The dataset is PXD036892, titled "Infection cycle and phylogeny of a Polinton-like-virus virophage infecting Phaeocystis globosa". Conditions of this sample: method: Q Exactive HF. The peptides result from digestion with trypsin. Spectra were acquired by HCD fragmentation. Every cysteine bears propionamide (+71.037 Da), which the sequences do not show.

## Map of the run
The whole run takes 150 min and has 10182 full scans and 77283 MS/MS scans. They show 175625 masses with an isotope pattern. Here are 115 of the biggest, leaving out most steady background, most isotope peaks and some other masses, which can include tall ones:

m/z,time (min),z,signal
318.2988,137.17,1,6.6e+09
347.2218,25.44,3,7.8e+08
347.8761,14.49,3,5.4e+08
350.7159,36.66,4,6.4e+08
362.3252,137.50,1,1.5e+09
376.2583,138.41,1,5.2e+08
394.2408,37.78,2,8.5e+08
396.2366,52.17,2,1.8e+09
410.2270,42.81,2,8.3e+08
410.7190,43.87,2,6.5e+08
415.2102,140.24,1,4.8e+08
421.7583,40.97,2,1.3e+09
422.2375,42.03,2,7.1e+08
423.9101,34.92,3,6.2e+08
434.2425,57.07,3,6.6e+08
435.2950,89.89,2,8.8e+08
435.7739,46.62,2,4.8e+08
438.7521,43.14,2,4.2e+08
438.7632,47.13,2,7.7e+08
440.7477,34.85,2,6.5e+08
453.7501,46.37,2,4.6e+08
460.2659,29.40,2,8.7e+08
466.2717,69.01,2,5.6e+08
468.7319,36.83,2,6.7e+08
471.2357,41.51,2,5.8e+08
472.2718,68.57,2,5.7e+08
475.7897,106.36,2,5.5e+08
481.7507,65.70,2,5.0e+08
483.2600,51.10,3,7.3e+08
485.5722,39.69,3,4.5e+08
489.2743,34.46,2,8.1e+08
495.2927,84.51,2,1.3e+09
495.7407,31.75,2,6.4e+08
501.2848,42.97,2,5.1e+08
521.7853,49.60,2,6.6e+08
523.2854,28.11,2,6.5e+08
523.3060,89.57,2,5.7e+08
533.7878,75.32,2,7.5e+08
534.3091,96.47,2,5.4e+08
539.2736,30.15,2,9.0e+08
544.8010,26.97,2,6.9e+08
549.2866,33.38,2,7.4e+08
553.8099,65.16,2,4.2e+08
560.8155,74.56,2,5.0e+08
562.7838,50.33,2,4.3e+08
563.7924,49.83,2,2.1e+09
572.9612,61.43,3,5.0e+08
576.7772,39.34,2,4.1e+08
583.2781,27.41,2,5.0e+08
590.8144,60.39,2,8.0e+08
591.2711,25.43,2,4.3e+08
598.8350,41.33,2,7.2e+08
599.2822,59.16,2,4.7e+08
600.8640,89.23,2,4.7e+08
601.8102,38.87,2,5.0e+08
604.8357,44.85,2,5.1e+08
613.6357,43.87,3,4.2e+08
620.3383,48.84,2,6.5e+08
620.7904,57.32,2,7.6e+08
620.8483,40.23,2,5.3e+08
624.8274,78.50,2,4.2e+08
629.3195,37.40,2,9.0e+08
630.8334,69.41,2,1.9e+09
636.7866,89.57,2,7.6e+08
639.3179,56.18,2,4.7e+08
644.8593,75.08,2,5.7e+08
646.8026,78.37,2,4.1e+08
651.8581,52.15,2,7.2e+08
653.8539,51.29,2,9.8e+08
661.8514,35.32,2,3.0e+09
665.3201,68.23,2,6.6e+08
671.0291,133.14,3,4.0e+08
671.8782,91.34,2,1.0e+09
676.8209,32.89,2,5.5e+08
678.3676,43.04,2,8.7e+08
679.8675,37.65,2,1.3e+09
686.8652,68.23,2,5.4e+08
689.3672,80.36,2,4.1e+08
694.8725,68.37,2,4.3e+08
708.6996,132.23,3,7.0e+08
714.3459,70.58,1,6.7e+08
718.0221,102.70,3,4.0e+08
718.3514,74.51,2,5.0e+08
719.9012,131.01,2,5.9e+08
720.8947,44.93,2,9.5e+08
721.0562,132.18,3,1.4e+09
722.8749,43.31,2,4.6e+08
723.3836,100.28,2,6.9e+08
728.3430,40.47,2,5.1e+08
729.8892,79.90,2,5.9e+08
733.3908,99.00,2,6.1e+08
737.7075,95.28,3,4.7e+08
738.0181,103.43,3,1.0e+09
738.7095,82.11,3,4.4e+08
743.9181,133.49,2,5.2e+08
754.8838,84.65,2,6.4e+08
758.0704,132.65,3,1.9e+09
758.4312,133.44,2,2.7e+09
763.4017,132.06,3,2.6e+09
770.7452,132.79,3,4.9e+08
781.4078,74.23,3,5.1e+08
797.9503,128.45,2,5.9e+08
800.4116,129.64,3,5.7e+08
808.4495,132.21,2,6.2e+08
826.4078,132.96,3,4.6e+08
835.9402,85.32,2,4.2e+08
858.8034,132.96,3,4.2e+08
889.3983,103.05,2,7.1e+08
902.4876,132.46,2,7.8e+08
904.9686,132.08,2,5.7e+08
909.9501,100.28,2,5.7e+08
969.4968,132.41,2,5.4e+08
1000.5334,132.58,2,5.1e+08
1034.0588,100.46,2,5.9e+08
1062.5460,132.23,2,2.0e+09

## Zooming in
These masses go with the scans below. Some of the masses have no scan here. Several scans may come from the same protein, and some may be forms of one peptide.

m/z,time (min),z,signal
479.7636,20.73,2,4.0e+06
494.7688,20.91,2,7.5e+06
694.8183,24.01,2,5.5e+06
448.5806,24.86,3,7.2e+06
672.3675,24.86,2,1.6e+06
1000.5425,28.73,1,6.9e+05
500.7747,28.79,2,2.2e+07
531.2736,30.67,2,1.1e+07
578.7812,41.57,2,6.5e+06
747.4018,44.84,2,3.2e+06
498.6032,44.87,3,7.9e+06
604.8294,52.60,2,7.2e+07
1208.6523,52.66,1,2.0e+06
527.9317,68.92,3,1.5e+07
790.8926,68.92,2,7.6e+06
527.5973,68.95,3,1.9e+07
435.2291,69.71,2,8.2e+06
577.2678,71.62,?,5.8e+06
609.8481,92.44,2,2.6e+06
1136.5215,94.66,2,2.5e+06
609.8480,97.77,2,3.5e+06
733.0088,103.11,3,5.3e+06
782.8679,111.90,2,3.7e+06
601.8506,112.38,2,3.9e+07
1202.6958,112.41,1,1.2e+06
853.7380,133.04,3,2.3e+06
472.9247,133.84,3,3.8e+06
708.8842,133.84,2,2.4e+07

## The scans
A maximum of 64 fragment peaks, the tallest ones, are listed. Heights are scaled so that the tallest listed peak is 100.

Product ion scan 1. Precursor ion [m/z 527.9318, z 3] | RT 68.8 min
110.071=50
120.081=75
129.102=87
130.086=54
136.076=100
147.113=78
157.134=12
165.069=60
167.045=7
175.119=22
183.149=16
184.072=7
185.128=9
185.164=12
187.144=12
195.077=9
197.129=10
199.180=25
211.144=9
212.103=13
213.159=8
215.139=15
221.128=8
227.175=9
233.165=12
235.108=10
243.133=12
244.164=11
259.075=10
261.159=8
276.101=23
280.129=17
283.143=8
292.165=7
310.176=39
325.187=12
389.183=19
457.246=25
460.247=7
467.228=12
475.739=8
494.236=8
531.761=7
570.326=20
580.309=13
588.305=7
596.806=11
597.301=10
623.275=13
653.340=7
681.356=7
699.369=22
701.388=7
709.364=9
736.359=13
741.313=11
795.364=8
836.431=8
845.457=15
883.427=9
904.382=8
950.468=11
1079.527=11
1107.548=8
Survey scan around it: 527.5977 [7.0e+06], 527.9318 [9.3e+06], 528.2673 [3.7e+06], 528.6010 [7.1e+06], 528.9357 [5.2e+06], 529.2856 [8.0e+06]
Top hit: M[+15.9949]QLLENHEIFYK selected as M+1
Estimated confidence: secure
Protein: Large ribosomal subunit protein bL19c (rpl19, R9ZRX3, Phaeocystis globosa)
Peak assignments: 110.071 (Imm-H) | 120.081 (Imm-F) | 129.102 (y1-18) | 130.086 (y1-17) | 136.076 (Imm-Y) | 147.113 (y1) | 199.180 (internal LL-28) | 212.103 (b2-64) | 215.139 (internal LE-28) | 227.175 (internal LL) | 233.165 (internal IF-28) | 243.133 (internal LE) | 259.075 (b2-17) | 261.159 (internal IF) | 276.101 (b2) | 292.165 (y2-18) | 310.176 (y2) | 325.187 (b3-64) | 389.183 (b3) | 457.246 (y3) | 467.228 (y7-17^2) | 475.739 (y7^2) | 494.236 (internal LENH) | 570.326 (y4) | 596.806 (y9^2) | 653.340 (y10^2) | 681.356 (y5-18) | 699.369 (y5) | 836.431 (y6) | 950.468 (y7) | 1079.527 (y8)

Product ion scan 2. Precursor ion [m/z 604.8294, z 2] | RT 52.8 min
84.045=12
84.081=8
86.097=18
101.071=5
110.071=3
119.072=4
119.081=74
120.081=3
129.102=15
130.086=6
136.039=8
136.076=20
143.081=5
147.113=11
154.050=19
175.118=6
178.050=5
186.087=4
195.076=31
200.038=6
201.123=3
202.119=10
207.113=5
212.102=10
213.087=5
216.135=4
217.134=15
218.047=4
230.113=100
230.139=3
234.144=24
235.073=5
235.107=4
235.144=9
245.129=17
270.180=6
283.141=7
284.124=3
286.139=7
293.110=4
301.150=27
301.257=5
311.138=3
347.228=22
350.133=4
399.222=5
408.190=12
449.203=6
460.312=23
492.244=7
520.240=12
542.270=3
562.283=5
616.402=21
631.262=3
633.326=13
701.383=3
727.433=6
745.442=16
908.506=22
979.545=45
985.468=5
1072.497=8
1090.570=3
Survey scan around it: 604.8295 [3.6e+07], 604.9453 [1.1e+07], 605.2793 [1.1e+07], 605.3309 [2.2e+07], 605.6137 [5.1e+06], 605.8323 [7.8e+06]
Top hit: TQAYEGVIISK
Estimated confidence: secure
Protein: Large ribosomal subunit protein bL19c (rpl19, R9ZRX3, Phaeocystis globosa)
Peak assignments: 84.045 (Imm-E-18) | 84.081 (Imm-K-17) | 86.097 (Imm-L/I) | 101.071 (Imm-Q) | 129.102 (y1-18) | 130.086 (y1-17) | 136.076 (Imm-Y) | 147.113 (y1) | 201.123 (internal IS) | 202.119 (a2) | 207.113 (internal AY-28) | 212.102 (b2-18) | 213.087 (b2-17) | 216.135 (y2-18) | 230.113 (b2) | 234.144 (y2) | 235.107 (internal AY) | 270.180 (internal GVI) | 283.141 (b3-18) | 284.124 (b3-17) | 286.139 (internal EGV) | 293.110 (internal YE) | 301.150 (b3) | 347.228 (y3) | 350.133 (internal YEG) | 399.222 (internal EGVI) | 449.203 (internal YEGV) | 460.312 (y4) | 616.402 (y6) | 727.433 (y7-18) | 745.442 (y7) | 908.506 (y8) | 979.545 (y9) | 1090.570 (y10-17)

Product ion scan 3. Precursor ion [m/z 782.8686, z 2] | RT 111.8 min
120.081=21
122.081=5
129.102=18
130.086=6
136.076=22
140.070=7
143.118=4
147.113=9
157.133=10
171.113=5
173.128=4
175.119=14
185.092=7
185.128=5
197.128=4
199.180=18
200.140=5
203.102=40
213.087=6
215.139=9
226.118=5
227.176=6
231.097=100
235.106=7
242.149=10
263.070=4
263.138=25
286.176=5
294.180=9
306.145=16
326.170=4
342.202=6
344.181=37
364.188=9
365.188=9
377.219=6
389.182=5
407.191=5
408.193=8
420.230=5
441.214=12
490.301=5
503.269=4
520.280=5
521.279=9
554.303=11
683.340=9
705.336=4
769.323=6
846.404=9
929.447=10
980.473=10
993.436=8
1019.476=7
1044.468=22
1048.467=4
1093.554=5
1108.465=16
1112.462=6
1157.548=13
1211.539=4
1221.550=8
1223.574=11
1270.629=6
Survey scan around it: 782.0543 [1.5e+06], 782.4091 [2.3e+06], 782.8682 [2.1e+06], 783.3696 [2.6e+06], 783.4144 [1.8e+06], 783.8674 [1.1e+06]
Top hit: TELLDM[+15.9949]YELM[+15.9949]FK
Estimated confidence: secure
Protein: Pyruvate dehydrogenase E1 component subunit alpha (PANT1444_LOCUS20890, A0A7S0NG95, Phaeocystis antarctica)
Peak assignments: 120.081 (Imm-F) | 129.102 (y1-18) | 130.086 (y1-17) | 136.076 (Imm-Y) | 147.113 (y1) | 199.180 (internal LL-28) | 203.102 (a2) | 213.087 (b2-18) | 227.176 (internal LL) | 231.097 (b2) | 263.070 (internal DM[+15.9949]) | 294.180 (y2) | 326.170 (b3-18) | 342.202 (internal LLD) | 344.181 (b3) | 377.219 (y3-64) | 408.193 (internal LM[+15.9949]F) | 441.214 (y3) | 490.301 (y4-64) | 554.303 (y4) | 683.340 (y5) | 846.404 (y6) | 929.447 (y7-64) | 993.436 (y7) | 1044.468 (y8-64) | 1108.465 (y8) | 1157.548 (y9-64) | 1221.550 (y9) | 1270.629 (y10-64)

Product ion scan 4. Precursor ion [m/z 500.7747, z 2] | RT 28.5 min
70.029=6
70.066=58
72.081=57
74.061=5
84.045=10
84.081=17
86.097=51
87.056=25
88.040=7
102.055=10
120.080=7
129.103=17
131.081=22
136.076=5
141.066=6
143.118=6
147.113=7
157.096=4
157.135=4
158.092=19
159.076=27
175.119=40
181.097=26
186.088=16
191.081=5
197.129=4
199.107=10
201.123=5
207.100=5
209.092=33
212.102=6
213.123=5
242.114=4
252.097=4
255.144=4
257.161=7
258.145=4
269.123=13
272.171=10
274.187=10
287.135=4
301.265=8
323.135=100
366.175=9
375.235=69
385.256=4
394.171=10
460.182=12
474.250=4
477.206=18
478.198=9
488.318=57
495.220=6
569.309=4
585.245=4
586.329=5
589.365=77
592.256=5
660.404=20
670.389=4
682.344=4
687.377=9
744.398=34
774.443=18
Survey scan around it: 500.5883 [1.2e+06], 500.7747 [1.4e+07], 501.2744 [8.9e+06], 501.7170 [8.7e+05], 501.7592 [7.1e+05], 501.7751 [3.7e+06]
Top hit: EPNATITVR
Estimated confidence: secure
Protein: Large ribosomal subunit protein bL19c (rpl19, R9ZRX3, Phaeocystis globosa)
Peak assignments: 70.066 (Imm-P) | 72.081 (Imm-V) | 74.061 (Imm-T) | 84.045 (Imm-E-18) | 86.097 (Imm-L/I) | 87.056 (Imm-N) | 102.055 (a1) | 158.092 (y1-17) | 175.119 (y1) | 186.088 (internal NA) | 199.107 (a2) | 201.123 (internal TV) | 209.092 (b2-18) | 212.102 (internal PN) | 257.161 (y2-17) | 269.123 (internal NAT-18) | 274.187 (y2) | 287.135 (internal NAT) | 323.135 (b3-18) | 375.235 (y3) | 394.171 (b4-18) | 488.318 (y4) | 495.220 (b5-18) | 589.365 (y5) | 660.404 (y6) | 774.443 (y7)
Looks chimeric with: SAVGTNSLPR, charge 2, m/z 501.27; its peaks: 159.076 (b2) | 258.145 (b3) | 272.171 (y2) | 385.256 (y3) | 586.329 (y5) | 687.377 (y6) | 744.398 (y7)

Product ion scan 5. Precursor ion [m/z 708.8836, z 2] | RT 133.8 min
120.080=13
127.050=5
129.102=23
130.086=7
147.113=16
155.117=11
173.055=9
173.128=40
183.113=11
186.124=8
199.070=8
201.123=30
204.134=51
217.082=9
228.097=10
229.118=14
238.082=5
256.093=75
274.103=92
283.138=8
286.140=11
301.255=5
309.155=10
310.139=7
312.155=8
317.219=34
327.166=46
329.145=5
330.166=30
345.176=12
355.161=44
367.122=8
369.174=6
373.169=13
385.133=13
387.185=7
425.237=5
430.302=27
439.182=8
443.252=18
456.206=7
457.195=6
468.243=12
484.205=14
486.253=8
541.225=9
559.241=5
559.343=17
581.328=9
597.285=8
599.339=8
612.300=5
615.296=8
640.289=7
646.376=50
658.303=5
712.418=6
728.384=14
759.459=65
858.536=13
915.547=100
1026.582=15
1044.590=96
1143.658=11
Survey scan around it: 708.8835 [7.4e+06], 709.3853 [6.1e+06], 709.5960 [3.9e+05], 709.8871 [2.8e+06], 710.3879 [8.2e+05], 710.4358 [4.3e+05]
Top hit: GDTVEGVLSELLGK
Estimated confidence: secure
Protein: Pyruvate dehydrogenase E1 component subunit alpha (PANT1444_LOCUS20890, A0A7S0NG95, Phaeocystis antarctica)
Peak assignments: 129.102 (y1-18) | 130.086 (y1-17) | 147.113 (y1) | 173.055 (b2) | 173.128 (internal TV-28) | 183.113 (internal TV-18) | 186.124 (y2-18) | 199.070 (internal DT-18) | 201.123 (internal TV) | 204.134 (y2) | 217.082 (internal DT) | 229.118 (internal VE) | 256.093 (b3-18) | 274.103 (b3) | 286.140 (internal VEG) | 312.155 (internal TVE-18) | 317.219 (y3) | 330.166 (internal TVE) | 345.176 (a4) | 355.161 (b4-18) | 373.169 (b4) | 387.185 (internal TVEG) | 430.302 (y4) | 443.252 (internal LSEL) | 484.205 (b5-18) | 541.225 (b6-18) | 559.343 (y5) | 640.289 (b7-18) | 646.376 (y6) | 658.303 (b7) | 759.459 (y7) | 858.536 (y8) | 915.547 (y9) | 1026.582 (y10-18) | 1044.590 (y10) | 1143.658 (y11)

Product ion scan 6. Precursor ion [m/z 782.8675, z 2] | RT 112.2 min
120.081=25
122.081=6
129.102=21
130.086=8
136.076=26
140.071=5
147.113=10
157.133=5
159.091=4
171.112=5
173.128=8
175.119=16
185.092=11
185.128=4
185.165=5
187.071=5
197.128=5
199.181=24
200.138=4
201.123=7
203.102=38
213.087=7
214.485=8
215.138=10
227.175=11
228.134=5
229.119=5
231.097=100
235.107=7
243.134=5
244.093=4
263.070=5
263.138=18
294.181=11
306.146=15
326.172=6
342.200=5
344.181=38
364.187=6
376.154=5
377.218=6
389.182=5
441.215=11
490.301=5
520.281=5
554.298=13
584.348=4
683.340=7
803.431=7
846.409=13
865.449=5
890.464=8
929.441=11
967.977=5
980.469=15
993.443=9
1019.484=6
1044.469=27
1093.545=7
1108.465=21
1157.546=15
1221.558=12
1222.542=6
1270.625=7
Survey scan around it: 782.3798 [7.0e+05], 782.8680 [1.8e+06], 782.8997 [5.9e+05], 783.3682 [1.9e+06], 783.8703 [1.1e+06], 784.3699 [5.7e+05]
Same precursor as scan 3 and at about the same time. Shared peaks include that scan's y2, y3, y4, y5, y6, y7, y8 and y9.
Top hit: TELLDM[+15.9949]YELM[+15.9949]FK
Estimated confidence: secure
Protein: Pyruvate dehydrogenase E1 component subunit alpha (PANT1444_LOCUS20890, A0A7S0NG95, Phaeocystis antarctica)
Peak assignments: 120.081 (Imm-F) | 129.102 (y1-18) | 130.086 (y1-17) | 136.076 (Imm-Y) | 147.113 (y1) | 199.181 (internal LL-28) | 201.123 (internal LD-28) | 203.102 (a2) | 213.087 (b2-18) | 215.138 (internal EL-28) | 227.175 (internal LL) | 229.119 (internal LD) | 231.097 (b2) | 243.134 (internal EL) | 263.070 (internal DM[+15.9949]) | 294.181 (y2) | 326.172 (b3-18) | 342.200 (internal LLD) | 344.181 (b3) | 376.154 (internal LDM[+15.9949]) | 377.218 (y3-64) | 441.215 (y3) | 490.301 (y4-64) | 554.298 (y4) | 683.340 (y5) | 846.409 (y6) | 929.441 (y7-64) | 993.443 (y7) | 1044.469 (y8-64) | 1108.465 (y8) | 1157.546 (y9-64) | 1221.558 (y9)

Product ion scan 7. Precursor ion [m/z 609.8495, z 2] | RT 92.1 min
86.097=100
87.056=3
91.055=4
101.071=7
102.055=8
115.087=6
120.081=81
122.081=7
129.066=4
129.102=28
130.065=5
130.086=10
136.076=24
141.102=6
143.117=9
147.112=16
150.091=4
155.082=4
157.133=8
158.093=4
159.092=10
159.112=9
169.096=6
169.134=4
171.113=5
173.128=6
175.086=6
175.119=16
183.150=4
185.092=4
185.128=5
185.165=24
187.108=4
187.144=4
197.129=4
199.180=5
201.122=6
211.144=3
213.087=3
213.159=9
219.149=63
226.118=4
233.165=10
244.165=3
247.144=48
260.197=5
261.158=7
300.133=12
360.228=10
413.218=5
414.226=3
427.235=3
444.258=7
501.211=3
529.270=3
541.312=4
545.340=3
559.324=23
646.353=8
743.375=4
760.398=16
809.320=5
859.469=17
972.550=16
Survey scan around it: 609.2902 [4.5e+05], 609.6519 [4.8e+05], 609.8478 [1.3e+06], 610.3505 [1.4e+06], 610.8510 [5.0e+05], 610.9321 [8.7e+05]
Top hit: VFLVNSPW[+15.9949]IK
Estimated confidence: favoured
Runners-up: VFLVNSP[+15.9949]WIK (outside chance)
Same sequence; the site is what is uncertain.
Protein: Large ribosomal subunit protein bL19c (rpl19, R9ZRX3, Phaeocystis globosa), if the peptide is right
Peak assignments (top candidate): 86.097 (Imm-L/I) | 87.056 (Imm-N) | 120.081 (Imm-F) | 129.102 (y1-18) | 130.086 (y1-17) | 147.112 (y1) | 159.092 (Imm-W) | 185.092 (internal SP) | 185.165 (internal LV-28) | 213.159 (internal LV) | 219.149 (a2) | 233.165 (internal FL-28) | 247.144 (b2) | 260.197 (y2) | 261.158 (internal FL) | 300.133 (internal PW[+15.9949]) | 360.228 (b3) | 413.218 (internal PW[+15.9949]I) | 444.258 (y3-18) | 501.211 (internal NSPW[+15.9949]) | 541.312 (y4-18) | 559.324 (y4) | 646.353 (y5) | 743.375 (y6-17) | 760.398 (y6) | 859.469 (y7) | 972.550 (y8)

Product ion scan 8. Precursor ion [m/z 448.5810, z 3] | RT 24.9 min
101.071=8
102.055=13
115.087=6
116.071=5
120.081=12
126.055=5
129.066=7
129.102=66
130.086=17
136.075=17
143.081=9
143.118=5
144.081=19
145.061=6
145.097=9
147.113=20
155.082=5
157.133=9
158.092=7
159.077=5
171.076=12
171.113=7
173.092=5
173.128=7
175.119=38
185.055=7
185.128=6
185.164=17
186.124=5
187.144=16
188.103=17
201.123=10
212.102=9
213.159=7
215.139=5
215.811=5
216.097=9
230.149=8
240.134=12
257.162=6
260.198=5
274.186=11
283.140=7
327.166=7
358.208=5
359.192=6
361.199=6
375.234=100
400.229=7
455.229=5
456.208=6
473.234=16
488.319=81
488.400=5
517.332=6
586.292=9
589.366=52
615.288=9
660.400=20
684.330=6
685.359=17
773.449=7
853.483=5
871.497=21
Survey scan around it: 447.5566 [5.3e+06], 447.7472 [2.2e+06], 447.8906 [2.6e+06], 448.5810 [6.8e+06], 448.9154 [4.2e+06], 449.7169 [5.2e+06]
Compared with scan 4, the neutral mass is about 343.19 Da heavier. Shared peaks include that scan's y1, y2, y3, y4, y5 and y6.
Top hit: NTKEPNATITVR
Estimated confidence: secure
Protein: Large ribosomal subunit protein bL19c (rpl19, R9ZRX3, Phaeocystis globosa)
Peak assignments: 102.055 (Imm-E) | 145.097 (internal AT-28) | 155.082 (internal AT-18) | 158.092 (y1-17) | 173.092 (internal AT) | 173.128 (internal TV-28) | 175.119 (y1) | 187.144 (internal TI-28) | 188.103 (a2) | 201.123 (internal TV) | 212.102 (internal PN) | 215.139 (internal TI) | 216.097 (b2) | 230.149 (internal TK) | 257.162 (y2-17) | 274.186 (y2) | 283.140 (internal PNA) | 327.166 (b3-17) | 358.208 (y3-17) | 359.192 (internal TKE) | 375.234 (y3) | 456.208 (b4-17) | 473.234 (b4) | 488.319 (y4) | 589.366 (y5) | 660.400 (y6) | 684.330 (b6) | 853.483 (y8-18) | 871.497 (y8)

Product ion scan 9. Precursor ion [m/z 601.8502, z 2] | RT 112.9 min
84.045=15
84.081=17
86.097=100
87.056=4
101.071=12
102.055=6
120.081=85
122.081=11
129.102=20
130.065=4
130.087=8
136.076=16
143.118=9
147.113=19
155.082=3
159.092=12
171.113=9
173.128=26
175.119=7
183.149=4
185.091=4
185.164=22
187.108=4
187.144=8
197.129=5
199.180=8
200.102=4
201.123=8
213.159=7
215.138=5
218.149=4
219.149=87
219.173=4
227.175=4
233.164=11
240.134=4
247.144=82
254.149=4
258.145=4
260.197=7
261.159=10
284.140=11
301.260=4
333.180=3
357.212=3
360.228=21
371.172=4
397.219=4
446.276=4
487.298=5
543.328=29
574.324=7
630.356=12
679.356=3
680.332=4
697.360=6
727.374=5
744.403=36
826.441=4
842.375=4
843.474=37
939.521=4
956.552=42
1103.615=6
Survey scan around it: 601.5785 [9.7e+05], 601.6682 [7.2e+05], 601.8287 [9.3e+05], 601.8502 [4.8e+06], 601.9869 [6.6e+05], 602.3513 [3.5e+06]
Top hit: VFLVNSPWIK
Estimated confidence: secure
Protein: Large ribosomal subunit protein bL19c (rpl19, R9ZRX3, Phaeocystis globosa)
Peak assignments: 84.081 (Imm-K-17) | 86.097 (Imm-L/I) | 87.056 (Imm-N) | 120.081 (Imm-F) | 129.102 (y1-18) | 130.087 (y1-17) | 147.113 (y1) | 159.092 (Imm-W) | 185.091 (internal SP) | 185.164 (internal LV-28) | 213.159 (internal LV) | 219.149 (a2) | 233.164 (internal FL-28) | 247.144 (b2) | 260.197 (y2) | 261.159 (internal FL) | 284.140 (internal PW) | 360.228 (b3) | 371.172 (internal SPW) | 446.276 (y3) | 543.328 (y4) | 630.356 (y5) | 727.374 (y6-17) | 744.403 (y6) | 826.441 (y7-17) | 843.474 (y7) | 939.521 (y8-17) | 956.552 (y8) | 1103.615 (y9)

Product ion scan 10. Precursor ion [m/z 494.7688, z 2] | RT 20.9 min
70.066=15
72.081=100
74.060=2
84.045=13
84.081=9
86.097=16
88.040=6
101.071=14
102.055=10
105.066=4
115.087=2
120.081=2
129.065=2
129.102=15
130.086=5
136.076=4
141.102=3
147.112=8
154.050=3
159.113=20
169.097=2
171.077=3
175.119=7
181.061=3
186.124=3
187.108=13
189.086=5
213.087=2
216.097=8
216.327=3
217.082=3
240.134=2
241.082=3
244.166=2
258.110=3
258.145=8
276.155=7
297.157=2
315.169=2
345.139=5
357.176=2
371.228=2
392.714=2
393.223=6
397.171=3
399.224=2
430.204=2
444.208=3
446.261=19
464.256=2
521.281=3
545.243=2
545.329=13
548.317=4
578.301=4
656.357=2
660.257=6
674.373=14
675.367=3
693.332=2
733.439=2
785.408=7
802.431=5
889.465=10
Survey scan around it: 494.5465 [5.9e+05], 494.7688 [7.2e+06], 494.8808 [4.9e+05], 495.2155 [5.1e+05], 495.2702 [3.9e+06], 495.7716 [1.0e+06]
Top hit: VSQEVGIEK
Estimated confidence: secure
Protein: Large ribosomal subunit protein bL19c (rpl19, R9ZRX3, Phaeocystis globosa)
Peak assignments: 72.081 (Imm-V) | 84.045 (Imm-E-18) | 84.081 (Imm-K-17) | 86.097 (Imm-L/I) | 101.071 (Imm-Q) | 102.055 (Imm-E) | 129.102 (y1-18) | 130.086 (y1-17) | 147.112 (y1) | 159.113 (a2) | 169.097 (b2-18) | 187.108 (b2) | 216.097 (internal SQ) | 258.110 (internal QE) | 258.145 (y2-18) | 276.155 (y2) | 297.157 (b3-18) | 315.169 (b3) | 345.139 (internal SQE) | 357.176 (internal QEV) | 371.228 (y3-18) | 392.714 (y7-18^2) | 399.224 (internal EVGI) | 444.208 (b4) | 446.261 (y4) | 545.329 (y5) | 656.357 (y6-18) | 674.373 (y6) | 785.408 (y7-17) | 802.431 (y7) | 889.465 (y8)

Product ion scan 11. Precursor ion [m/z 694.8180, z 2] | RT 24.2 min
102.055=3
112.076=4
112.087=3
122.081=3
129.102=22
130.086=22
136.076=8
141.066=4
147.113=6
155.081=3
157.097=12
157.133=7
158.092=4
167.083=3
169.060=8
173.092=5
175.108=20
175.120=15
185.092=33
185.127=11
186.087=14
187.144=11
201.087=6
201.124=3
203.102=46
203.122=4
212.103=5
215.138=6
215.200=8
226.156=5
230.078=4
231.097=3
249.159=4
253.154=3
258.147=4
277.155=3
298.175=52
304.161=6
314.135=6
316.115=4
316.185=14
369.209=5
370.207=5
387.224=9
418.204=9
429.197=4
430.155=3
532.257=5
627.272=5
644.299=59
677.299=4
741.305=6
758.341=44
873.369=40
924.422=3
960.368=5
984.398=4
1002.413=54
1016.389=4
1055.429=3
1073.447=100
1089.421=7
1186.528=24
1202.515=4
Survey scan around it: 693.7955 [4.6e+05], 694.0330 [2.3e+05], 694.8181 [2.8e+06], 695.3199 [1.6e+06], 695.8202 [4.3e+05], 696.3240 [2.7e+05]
Top hit: TTIAEDNPENER
Estimated confidence: secure
Protein: peptidylprolyl isomerase (PANT1444_LOCUS13238, A0A7S0EVA3, Phaeocystis antarctica)
Peak assignments: 102.055 (Imm-E) | 112.087 (Imm-R-17) | 157.133 (internal IA-28) | 158.092 (y1-17) | 173.092 (internal AE-28) | 175.108 (a2) | 175.120 (y1) | 185.092 (b2-18) | 185.127 (internal IA) | 187.144 (internal TI-28) | 201.087 (internal AE) | 203.102 (b2) | 212.103 (internal NP) | 215.138 (internal TI) | 230.078 (internal DN) | 298.175 (b3-18) | 304.161 (y2) | 316.115 (internal AED) | 316.185 (b3) | 369.209 (b4-18) | 387.224 (b4) | 418.204 (y3) | 429.197 (internal IAED) | 430.155 (internal AEDN) | 627.272 (y5-17) | 644.299 (y5) | 758.341 (y6) | 873.369 (y7) | 984.398 (y8-18) | 1002.413 (y8) | 1055.429 (y9-18) | 1073.447 (y9) | 1186.528 (y10)

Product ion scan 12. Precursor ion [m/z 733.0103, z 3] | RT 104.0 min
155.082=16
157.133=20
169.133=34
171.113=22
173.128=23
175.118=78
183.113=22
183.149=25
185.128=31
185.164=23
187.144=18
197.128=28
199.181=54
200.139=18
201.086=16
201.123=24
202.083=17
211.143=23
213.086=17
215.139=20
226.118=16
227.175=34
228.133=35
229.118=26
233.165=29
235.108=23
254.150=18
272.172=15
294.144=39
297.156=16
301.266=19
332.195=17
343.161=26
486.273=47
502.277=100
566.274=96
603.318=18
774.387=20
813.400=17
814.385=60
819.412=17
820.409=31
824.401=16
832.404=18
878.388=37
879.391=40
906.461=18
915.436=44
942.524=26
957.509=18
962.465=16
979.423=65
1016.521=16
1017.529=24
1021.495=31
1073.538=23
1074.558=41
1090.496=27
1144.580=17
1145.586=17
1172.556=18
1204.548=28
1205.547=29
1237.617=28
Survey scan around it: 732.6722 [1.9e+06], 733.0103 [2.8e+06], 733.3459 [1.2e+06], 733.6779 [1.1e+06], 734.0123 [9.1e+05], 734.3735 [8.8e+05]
Top hit: unidentified

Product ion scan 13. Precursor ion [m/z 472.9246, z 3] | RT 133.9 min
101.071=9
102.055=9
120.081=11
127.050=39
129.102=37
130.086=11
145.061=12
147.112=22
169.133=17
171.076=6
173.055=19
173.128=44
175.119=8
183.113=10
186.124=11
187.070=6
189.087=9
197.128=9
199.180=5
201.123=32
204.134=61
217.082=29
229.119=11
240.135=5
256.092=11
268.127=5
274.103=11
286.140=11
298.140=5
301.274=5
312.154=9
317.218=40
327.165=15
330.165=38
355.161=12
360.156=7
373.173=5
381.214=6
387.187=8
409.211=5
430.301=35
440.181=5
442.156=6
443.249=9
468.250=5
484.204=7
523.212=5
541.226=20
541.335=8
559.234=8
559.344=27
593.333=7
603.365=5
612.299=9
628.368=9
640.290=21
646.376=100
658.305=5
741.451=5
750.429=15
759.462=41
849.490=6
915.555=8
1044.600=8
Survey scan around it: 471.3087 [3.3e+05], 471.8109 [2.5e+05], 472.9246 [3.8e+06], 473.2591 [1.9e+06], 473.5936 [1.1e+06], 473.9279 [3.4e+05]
The same neutral mass as scan 5, in a different charge state and at about the same time. Shared peaks include scan 5's y2, y3, y4, y5, y6, y7, y9 and y10.
Top hit: GDTVEGVLSELLGK
Estimated confidence: secure
Protein: Pyruvate dehydrogenase E1 component subunit alpha (PANT1444_LOCUS20890, A0A7S0NG95, Phaeocystis antarctica)
Peak assignments: 102.055 (Imm-E) | 129.102 (y1-18) | 130.086 (y1-17) | 145.061 (a2) | 147.112 (y1) | 173.055 (b2) | 173.128 (internal TV-28) | 183.113 (internal TV-18) | 186.124 (y2-18) | 187.070 (internal EG) | 189.087 (internal DT-28) | 201.123 (internal TV) | 204.134 (y2) | 217.082 (internal DT) | 229.119 (internal VE) | 256.092 (b3-18) | 268.127 (internal VEG-18) | 274.103 (b3) | 286.140 (internal VEG) | 312.154 (internal TVE-18) | 317.218 (y3) | 330.165 (internal TVE) | 355.161 (b4-18) | 373.173 (b4) | 387.187 (internal TVEG) | 430.301 (y4) | 443.249 (internal LSEL) | 484.204 (b5-18) | 541.226 (b6-18) | 541.335 (y5-18) | 559.234 (b6) | 559.344 (y5) | 628.368 (y6-18) | 640.290 (b7-18) | 646.376 (y6) | 658.305 (b7) | 741.451 (y7-18) | 759.462 (y7) | 915.555 (y9) | 1044.600 (y10)

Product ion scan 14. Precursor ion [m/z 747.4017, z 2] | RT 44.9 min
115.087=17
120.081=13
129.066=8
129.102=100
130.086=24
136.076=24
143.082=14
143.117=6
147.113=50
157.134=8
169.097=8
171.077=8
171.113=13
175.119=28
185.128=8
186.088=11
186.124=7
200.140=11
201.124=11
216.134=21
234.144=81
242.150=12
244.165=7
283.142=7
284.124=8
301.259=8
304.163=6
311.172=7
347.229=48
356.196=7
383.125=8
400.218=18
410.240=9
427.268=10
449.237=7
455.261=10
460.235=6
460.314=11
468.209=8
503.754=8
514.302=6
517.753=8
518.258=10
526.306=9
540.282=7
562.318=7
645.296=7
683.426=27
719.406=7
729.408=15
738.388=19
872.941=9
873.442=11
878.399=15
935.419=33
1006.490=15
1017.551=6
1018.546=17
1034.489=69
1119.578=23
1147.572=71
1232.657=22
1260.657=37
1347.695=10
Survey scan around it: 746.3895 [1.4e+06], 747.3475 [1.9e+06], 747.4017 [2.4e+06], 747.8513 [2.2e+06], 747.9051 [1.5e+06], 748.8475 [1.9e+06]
Compared with scan 2, this peptide measures about 285.14 Da heavier. Shared peaks include that scan's y1, y2, y3 and y4.
Top hit: ERTQAYEGVIISK
Estimated confidence: secure
Protein: Large ribosomal subunit protein bL19c (rpl19, R9ZRX3, Phaeocystis globosa)
Peak assignments: 129.102 (y1-18) | 130.086 (y1-17) | 136.076 (Imm-Y) | 147.113 (y1) | 201.124 (internal IS) | 216.134 (y2-18) | 234.144 (y2) | 347.229 (y3) | 460.314 (y4) | 468.209 (b8^2) | 517.753 (b9^2) | 518.258 (b9^2 M+1) | 738.388 (precursor-18^2) | 878.399 (b7) | 935.419 (b8) | 1006.490 (a9) | 1034.489 (b9) | 1119.578 (a10) | 1147.572 (b10) | 1232.657 (a11) | 1260.657 (b11) | 1347.695 (b12)

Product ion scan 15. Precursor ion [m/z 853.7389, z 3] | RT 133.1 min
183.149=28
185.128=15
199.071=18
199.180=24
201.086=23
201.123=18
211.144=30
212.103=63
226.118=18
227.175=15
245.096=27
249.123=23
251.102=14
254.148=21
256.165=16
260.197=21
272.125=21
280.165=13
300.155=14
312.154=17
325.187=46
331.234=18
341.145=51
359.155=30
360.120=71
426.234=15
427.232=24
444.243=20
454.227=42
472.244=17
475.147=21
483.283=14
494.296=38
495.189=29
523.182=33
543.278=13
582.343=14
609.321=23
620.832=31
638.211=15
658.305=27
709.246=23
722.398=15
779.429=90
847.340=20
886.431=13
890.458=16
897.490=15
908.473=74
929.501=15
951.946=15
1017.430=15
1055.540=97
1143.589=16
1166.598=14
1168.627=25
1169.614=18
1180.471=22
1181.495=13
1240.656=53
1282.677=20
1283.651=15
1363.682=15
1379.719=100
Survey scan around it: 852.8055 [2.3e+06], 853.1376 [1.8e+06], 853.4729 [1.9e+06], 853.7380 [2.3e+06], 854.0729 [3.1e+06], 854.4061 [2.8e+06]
Top hit: AAESIADPM[+15.9949]DYPNLFEGLDYALK
Estimated confidence: secure
Protein: Beta'-coat protein (PANT1444_LOCUS18586, A0A7S0NDK6, Phaeocystis antarctica)
Peak assignments: 185.128 (internal IA) | 201.086 (internal AE) | 201.123 (internal SI) | 212.103 (internal PN) | 245.096 (internal PM[+15.9949]) | 260.197 (y2) | 272.125 (b3) | 300.155 (internal IAD) | 325.187 (internal PNL) | 331.234 (y3) | 341.145 (b4-18) | 359.155 (b4) | 360.120 (internal DPM[+15.9949]) | 444.243 (a5) | 454.227 (b5-18) | 472.244 (b5) | 475.147 (internal DPM[+15.9949]D) | 494.296 (y4) | 523.182 (internal PM[+15.9949]DY) | 543.278 (b6) | 609.321 (y5) | 658.305 (b7) | 779.429 (y7) | 890.458 (y8-18) | 908.473 (y8) | 1017.430 (b10) | 1055.540 (y9) | 1168.627 (y10) | 1180.471 (b11) | 1282.677 (y11) | 1379.719 (y12)

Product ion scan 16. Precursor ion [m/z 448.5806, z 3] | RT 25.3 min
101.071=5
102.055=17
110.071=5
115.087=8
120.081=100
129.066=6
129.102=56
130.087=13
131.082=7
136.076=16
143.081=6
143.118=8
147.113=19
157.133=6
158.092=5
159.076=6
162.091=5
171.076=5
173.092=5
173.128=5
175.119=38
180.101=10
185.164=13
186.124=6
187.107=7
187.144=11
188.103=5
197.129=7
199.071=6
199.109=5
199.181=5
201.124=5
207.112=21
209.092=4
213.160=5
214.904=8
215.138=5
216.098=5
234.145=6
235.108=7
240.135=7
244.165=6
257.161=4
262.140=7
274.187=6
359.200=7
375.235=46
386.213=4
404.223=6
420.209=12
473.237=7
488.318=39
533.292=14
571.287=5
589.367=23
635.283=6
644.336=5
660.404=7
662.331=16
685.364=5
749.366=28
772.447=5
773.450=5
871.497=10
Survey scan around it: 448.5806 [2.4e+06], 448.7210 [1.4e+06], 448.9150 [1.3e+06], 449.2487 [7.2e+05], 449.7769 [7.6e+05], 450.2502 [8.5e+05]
The same precursor as scan 8 and at about the same time. Shared peaks include that scan's b4, y1, y2, y3, y4, y5, y6 and y8.
Top hit: NTKEPNATITVR
Estimated confidence: secure
Protein: Large ribosomal subunit protein bL19c (rpl19, R9ZRX3, Phaeocystis globosa)
Peak assignments: 102.055 (Imm-E) | 158.092 (y1-17) | 175.119 (y1) | 188.103 (a2) | 199.071 (b2-17) | 216.098 (b2) | 257.161 (y2-17) | 274.187 (y2) | 375.235 (y3) | 473.237 (b4) | 488.318 (y4) | 589.367 (y5) | 660.404 (y6) | 871.497 (y8)

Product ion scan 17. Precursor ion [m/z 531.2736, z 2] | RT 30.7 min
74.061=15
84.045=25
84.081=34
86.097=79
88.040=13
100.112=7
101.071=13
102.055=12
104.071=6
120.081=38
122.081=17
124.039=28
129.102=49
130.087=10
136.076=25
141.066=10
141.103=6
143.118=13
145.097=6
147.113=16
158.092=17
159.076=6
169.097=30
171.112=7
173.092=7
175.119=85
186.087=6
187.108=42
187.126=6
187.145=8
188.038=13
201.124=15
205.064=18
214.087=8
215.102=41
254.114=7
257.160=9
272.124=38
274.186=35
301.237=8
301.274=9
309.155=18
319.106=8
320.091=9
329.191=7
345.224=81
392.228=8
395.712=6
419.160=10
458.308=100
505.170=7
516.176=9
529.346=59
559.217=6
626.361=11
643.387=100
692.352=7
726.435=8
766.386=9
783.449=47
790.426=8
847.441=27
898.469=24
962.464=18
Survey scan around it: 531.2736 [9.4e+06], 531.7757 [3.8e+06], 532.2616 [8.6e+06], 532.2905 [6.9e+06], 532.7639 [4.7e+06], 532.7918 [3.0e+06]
Top hit: VDGM[+15.9949]NALAVR
Estimated confidence: secure
Protein: Pyruvate dehydrogenase E1 component subunit alpha (PANT1444_LOCUS20890, A0A7S0NG95, Phaeocystis antarctica)
Peak assignments: 86.097 (Imm-L/I) | 88.040 (Imm-D) | 143.118 (internal AV-28) | 158.092 (y1-17) | 171.112 (internal AV) | 175.119 (y1) | 186.087 (internal NA) | 187.108 (a2) | 205.064 (internal GM[+15.9949]) | 215.102 (b2) | 254.114 (b3-18) | 257.160 (y2-17) | 272.124 (b3) | 274.186 (y2) | 319.106 (internal GM[+15.9949]N) | 320.091 (internal DGM[+15.9949]) | 345.224 (y3) | 395.712 (y7^2) | 419.160 (b4) | 458.308 (y4) | 516.176 (b5-17) | 529.346 (y5) | 626.361 (y6-17) | 643.387 (y6) | 783.449 (y8-64) | 790.426 (y7) | 847.441 (y8) | 898.469 (y9-64) | 962.464 (y9)

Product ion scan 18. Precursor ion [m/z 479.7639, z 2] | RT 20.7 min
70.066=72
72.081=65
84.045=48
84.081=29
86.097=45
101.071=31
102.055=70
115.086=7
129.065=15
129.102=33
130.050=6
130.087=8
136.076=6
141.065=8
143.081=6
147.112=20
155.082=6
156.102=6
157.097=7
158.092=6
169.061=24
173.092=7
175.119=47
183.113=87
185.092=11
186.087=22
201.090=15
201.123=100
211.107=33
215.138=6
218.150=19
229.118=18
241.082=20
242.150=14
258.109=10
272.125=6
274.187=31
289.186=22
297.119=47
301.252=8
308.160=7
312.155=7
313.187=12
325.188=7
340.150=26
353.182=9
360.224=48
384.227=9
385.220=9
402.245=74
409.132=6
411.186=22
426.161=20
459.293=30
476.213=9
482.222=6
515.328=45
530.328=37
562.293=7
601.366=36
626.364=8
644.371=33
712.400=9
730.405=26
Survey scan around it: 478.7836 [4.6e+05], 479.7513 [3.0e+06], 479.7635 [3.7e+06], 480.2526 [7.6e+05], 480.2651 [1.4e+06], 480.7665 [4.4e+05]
Top hit: EVEAAVAAAK
Estimated confidence: secure
Protein: Pyruvate dehydrogenase E1 component subunit alpha (PANT1444_LOCUS20890, A0A7S0NG95, Phaeocystis antarctica)
Peak assignments: 72.081 (Imm-V) | 84.045 (Imm-E-18) | 84.081 (Imm-K-17) | 102.055 (a1) | 129.102 (y1-18) | 130.087 (y1-17) | 147.112 (y1) | 201.123 (a2) | 211.107 (b2-18) | 218.150 (y2) | 229.118 (b2) | 242.150 (internal AAV) | 272.125 (internal EAA) | 289.186 (y3) | 313.187 (internal AAVA) | 340.150 (b3-18) | 360.224 (y4) | 411.186 (b4-18) | 459.293 (y5) | 482.222 (b5-18) | 530.328 (y6) | 601.366 (y7) | 712.400 (y8-18) | 730.405 (y8)

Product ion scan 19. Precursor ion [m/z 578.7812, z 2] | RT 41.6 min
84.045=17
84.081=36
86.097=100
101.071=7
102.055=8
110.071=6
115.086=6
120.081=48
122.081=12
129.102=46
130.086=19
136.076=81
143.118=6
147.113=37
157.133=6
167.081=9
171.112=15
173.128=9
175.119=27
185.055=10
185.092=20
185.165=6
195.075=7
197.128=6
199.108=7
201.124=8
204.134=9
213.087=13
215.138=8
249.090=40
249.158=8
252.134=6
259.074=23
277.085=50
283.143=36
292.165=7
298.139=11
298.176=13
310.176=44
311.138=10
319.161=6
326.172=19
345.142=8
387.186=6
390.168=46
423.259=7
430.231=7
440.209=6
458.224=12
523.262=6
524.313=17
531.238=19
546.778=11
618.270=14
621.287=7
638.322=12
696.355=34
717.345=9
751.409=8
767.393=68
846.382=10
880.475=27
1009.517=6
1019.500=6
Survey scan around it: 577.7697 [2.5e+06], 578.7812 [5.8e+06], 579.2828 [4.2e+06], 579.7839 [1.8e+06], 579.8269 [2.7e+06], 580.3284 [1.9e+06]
Top hit: M[+15.9949]EIAGDTLYK
Estimated confidence: secure
Protein: Pyruvate dehydrogenase E1 component subunit alpha (PANT1444_LOCUS20890, A0A7S0NG95, Phaeocystis antarctica)
Peak assignments: 84.045 (Imm-E-18) | 84.081 (Imm-K-17) | 86.097 (Imm-L/I) | 102.055 (Imm-E) | 129.102 (y1-18) | 130.086 (y1-17) | 136.076 (Imm-Y) | 147.113 (y1) | 197.128 (internal TL-18) | 213.087 (b2-64) | 215.138 (internal TL) | 249.090 (a2) | 259.074 (b2-18) | 277.085 (b2) | 292.165 (y2-18) | 310.176 (y2) | 326.172 (b3-64) | 345.142 (internal AGDT) | 387.186 (internal GDTL) | 390.168 (b3) | 423.259 (y3) | 546.778 (precursor-64^2) | 696.355 (y6) | 767.393 (y7) | 880.475 (y8) | 1009.517 (y9)

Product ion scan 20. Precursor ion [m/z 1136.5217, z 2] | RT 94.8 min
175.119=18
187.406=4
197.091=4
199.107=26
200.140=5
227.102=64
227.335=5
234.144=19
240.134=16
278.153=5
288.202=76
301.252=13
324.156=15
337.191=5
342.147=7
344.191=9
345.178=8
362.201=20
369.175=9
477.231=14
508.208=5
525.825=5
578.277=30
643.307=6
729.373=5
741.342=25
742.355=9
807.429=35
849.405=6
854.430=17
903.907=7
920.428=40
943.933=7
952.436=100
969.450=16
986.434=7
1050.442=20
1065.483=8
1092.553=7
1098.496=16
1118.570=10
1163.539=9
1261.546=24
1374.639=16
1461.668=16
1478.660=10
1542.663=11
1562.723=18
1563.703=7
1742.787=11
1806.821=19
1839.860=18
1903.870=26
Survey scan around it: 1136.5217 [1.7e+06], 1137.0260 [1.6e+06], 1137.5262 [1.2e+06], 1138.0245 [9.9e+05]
Top hit: no reliable match

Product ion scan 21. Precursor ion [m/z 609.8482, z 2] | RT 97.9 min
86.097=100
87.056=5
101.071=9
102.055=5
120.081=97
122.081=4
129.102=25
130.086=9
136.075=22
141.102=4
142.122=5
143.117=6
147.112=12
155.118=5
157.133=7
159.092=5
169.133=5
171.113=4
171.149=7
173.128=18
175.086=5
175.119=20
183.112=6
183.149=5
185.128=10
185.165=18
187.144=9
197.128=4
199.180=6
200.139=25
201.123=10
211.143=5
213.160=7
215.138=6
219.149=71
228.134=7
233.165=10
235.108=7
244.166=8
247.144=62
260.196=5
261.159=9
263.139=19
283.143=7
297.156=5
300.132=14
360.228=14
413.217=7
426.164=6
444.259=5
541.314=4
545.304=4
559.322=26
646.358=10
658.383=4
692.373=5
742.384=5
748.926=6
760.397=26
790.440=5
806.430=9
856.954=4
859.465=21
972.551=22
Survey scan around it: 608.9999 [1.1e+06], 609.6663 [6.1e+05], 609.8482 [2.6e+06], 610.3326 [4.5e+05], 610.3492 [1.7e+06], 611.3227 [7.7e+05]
Relative to scan 9, the neutral mass is about 16.00 Da heavier. The peaks in common include that scan's b2, b3, y1 and y2. Shifted by that mass: scan 9's y4 to 559.322, y5 to 646.358, y6 to 760.397, y7 to 859.465, y8 to 972.551.
Top hit: VFLVNSPW[+15.9949]IK
Estimated confidence: favoured
Runners-up: VFLVNSP[+15.9949]WIK (outside chance)
Same sequence; the site is what is uncertain.
Protein: Large ribosomal subunit protein bL19c (rpl19, R9ZRX3, Phaeocystis globosa), if the peptide is right
Peak assignments (top candidate): 86.097 (Imm-L/I) | 87.056 (Imm-N) | 120.081 (Imm-F) | 129.102 (y1-18) | 130.086 (y1-17) | 147.112 (y1) | 159.092 (Imm-W) | 185.165 (internal LV-28) | 213.160 (internal LV) | 219.149 (a2) | 233.165 (internal FL-28) | 247.144 (b2) | 260.196 (y2) | 261.159 (internal FL) | 300.132 (internal PW[+15.9949]) | 360.228 (b3) | 413.217 (internal PW[+15.9949]I) | 444.259 (y3-18) | 541.314 (y4-18) | 559.322 (y4) | 646.358 (y5) | 742.384 (y6-18) | 760.397 (y6) | 859.465 (y7) | 972.551 (y8)

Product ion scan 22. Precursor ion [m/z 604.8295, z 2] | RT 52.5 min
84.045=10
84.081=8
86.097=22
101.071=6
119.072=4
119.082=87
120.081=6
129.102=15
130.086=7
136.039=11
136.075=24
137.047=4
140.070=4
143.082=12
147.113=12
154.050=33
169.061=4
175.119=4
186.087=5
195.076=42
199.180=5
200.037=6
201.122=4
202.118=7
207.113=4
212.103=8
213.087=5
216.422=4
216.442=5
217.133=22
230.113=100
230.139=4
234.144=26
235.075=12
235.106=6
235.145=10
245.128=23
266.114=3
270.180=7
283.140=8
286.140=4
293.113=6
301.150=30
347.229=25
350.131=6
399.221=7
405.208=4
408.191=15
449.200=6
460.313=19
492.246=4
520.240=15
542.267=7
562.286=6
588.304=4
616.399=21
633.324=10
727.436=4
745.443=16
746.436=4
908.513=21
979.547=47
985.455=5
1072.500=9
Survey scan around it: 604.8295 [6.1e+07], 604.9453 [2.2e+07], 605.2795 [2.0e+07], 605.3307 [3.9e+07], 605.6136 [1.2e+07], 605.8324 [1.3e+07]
Same precursor as scan 2 and at about the same time. Shared peaks include that scan's y1, y2, y3, y4, y6, y7, y8 and y9.
Top hit: TQAYEGVIISK
Estimated confidence: secure
Protein: Large ribosomal subunit protein bL19c (rpl19, R9ZRX3, Phaeocystis globosa)
Peak assignments: 84.045 (Imm-E-18) | 84.081 (Imm-K-17) | 86.097 (Imm-L/I) | 101.071 (Imm-Q) | 129.102 (y1-18) | 130.086 (y1-17) | 136.075 (Imm-Y) | 147.113 (y1) | 201.122 (internal IS) | 202.118 (a2) | 207.113 (internal AY-28) | 212.103 (b2-18) | 213.087 (b2-17) | 230.113 (b2) | 234.144 (y2) | 235.106 (internal AY) | 270.180 (internal GVI) | 283.140 (b3-18) | 286.140 (internal EGV) | 293.113 (internal YE) | 301.150 (b3) | 347.229 (y3) | 350.131 (internal YEG) | 399.221 (internal EGVI) | 449.200 (internal YEGV) | 460.313 (y4) | 616.399 (y6) | 727.436 (y7-18) | 745.443 (y7) | 908.513 (y8) | 979.547 (y9)

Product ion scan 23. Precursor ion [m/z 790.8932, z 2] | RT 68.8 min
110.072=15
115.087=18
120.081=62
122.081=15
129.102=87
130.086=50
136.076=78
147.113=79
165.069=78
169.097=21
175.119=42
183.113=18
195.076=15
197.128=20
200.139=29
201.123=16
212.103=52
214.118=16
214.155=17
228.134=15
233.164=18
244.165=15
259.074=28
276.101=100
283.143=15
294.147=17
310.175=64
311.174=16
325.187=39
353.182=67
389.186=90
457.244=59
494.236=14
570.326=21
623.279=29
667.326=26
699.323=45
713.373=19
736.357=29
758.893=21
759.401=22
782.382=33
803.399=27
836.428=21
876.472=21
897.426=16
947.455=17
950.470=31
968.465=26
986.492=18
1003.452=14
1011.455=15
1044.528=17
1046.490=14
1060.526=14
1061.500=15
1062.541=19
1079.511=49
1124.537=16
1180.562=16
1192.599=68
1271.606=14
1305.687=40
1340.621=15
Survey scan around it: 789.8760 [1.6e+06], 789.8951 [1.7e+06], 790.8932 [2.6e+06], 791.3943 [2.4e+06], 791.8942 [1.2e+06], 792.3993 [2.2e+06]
Top hit: M[+15.9949]QLLENHEIFYK
Estimated confidence: secure
Protein: Large ribosomal subunit protein bL19c (rpl19, R9ZRX3, Phaeocystis globosa)
Peak assignments: 110.072 (Imm-H) | 120.081 (Imm-F) | 129.102 (y1-18) | 130.086 (y1-17) | 136.076 (Imm-Y) | 147.113 (y1) | 212.103 (b2-64) | 259.074 (b2-17) | 276.101 (b2) | 310.175 (y2) | 325.187 (b3-64) | 389.186 (b3) | 457.244 (y3) | 494.236 (internal LENH) | 570.326 (y4) | 758.893 (precursor-64^2) | 759.401 (precursor-64^2 M+1) | 782.382 (precursor-17^2) | 836.428 (y6) | 947.455 (b8-64) | 950.470 (y7) | 1011.455 (b8) | 1061.500 (y8-18) | 1079.511 (y8) | 1124.537 (b9) | 1192.599 (y9) | 1271.606 (b10) | 1305.687 (y10)

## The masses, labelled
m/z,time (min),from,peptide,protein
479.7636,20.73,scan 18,EVEAAVAAAK,Pyruvate dehydrogenase E1 component subunit alpha (A0A7S0NG95)
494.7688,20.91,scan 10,VSQEVGIEK,rpl19
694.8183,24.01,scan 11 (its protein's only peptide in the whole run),TTIAEDNPENER,peptidylprolyl isomerase (A0A7S0EVA3) (rests on one peptide)
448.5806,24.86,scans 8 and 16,NTKEPNATITVR,rpl19
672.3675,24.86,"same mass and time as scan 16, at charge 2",NTKEPNATITVR,rpl19
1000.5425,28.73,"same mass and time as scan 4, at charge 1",EPNATITVR,rpl19
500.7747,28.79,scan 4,EPNATITVR,rpl19
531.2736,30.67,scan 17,VDGM[+15.9949]NALAVR,Pyruvate dehydrogenase E1 component subunit alpha (A0A7S0NG95)
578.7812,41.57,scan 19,M[+15.9949]EIAGDTLYK,Pyruvate dehydrogenase E1 component subunit alpha (A0A7S0NG95)
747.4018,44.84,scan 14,ERTQAYEGVIISK,rpl19
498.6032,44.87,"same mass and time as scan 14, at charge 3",ERTQAYEGVIISK,rpl19
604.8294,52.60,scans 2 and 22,TQAYEGVIISK,rpl19
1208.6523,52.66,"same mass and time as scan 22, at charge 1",TQAYEGVIISK,rpl19
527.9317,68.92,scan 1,M[+15.9949]QLLENHEIFYK selected as M+1,rpl19
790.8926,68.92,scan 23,M[+15.9949]QLLENHEIFYK,rpl19
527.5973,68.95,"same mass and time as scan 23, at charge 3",M[+15.9949]QLLENHEIFYK,rpl19
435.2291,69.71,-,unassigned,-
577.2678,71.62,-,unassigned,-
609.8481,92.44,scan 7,VFLVNSPW[+15.9949]IK (uncertain),"rpl19, if the peptide is right"
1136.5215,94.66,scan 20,unassigned,-
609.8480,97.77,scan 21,VFLVNSPW[+15.9949]IK (uncertain),"rpl19, if the peptide is right"
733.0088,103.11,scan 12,unassigned,-
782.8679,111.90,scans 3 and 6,TELLDM[+15.9949]YELM[+15.9949]FK,Pyruvate dehydrogenase E1 component subunit alpha (A0A7S0NG95)
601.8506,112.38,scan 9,VFLVNSPWIK,rpl19
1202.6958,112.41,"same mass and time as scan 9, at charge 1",VFLVNSPWIK,rpl19
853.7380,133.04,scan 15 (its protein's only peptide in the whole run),AAESIADPM[+15.9949]DYPNLFEGLDYALK,Beta'-coat protein (A0A7S0NDK6) (rests on one peptide)
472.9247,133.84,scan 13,GDTVEGVLSELLGK,Pyruvate dehydrogenase E1 component subunit alpha (A0A7S0NG95)
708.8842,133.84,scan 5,GDTVEGVLSELLGK,Pyruvate dehydrogenase E1 component subunit alpha (A0A7S0NG95)

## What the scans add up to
- Scans 1, 2, 4, 8, 9, 10, 14, 16, 22 and 23: 7 peptides of Large ribosomal subunit protein bL19c (rpl19, R9ZRX3, Phaeocystis globosa). These scans cover residues 1-12, 46-58, 61-72 and 74-92 of its 124 residues. Scans 7 and 21 may belong here too.
- Scans 3, 5, 6, 13, 17, 18 and 19: 5 peptides of Pyruvate dehydrogenase E1 component subunit alpha (PANT1444_LOCUS20890, A0A7S0NG95, Phaeocystis antarctica). These scans cover residues 56-67, 71-80, 125-138, 253-262 and 343-352 of its 397 residues.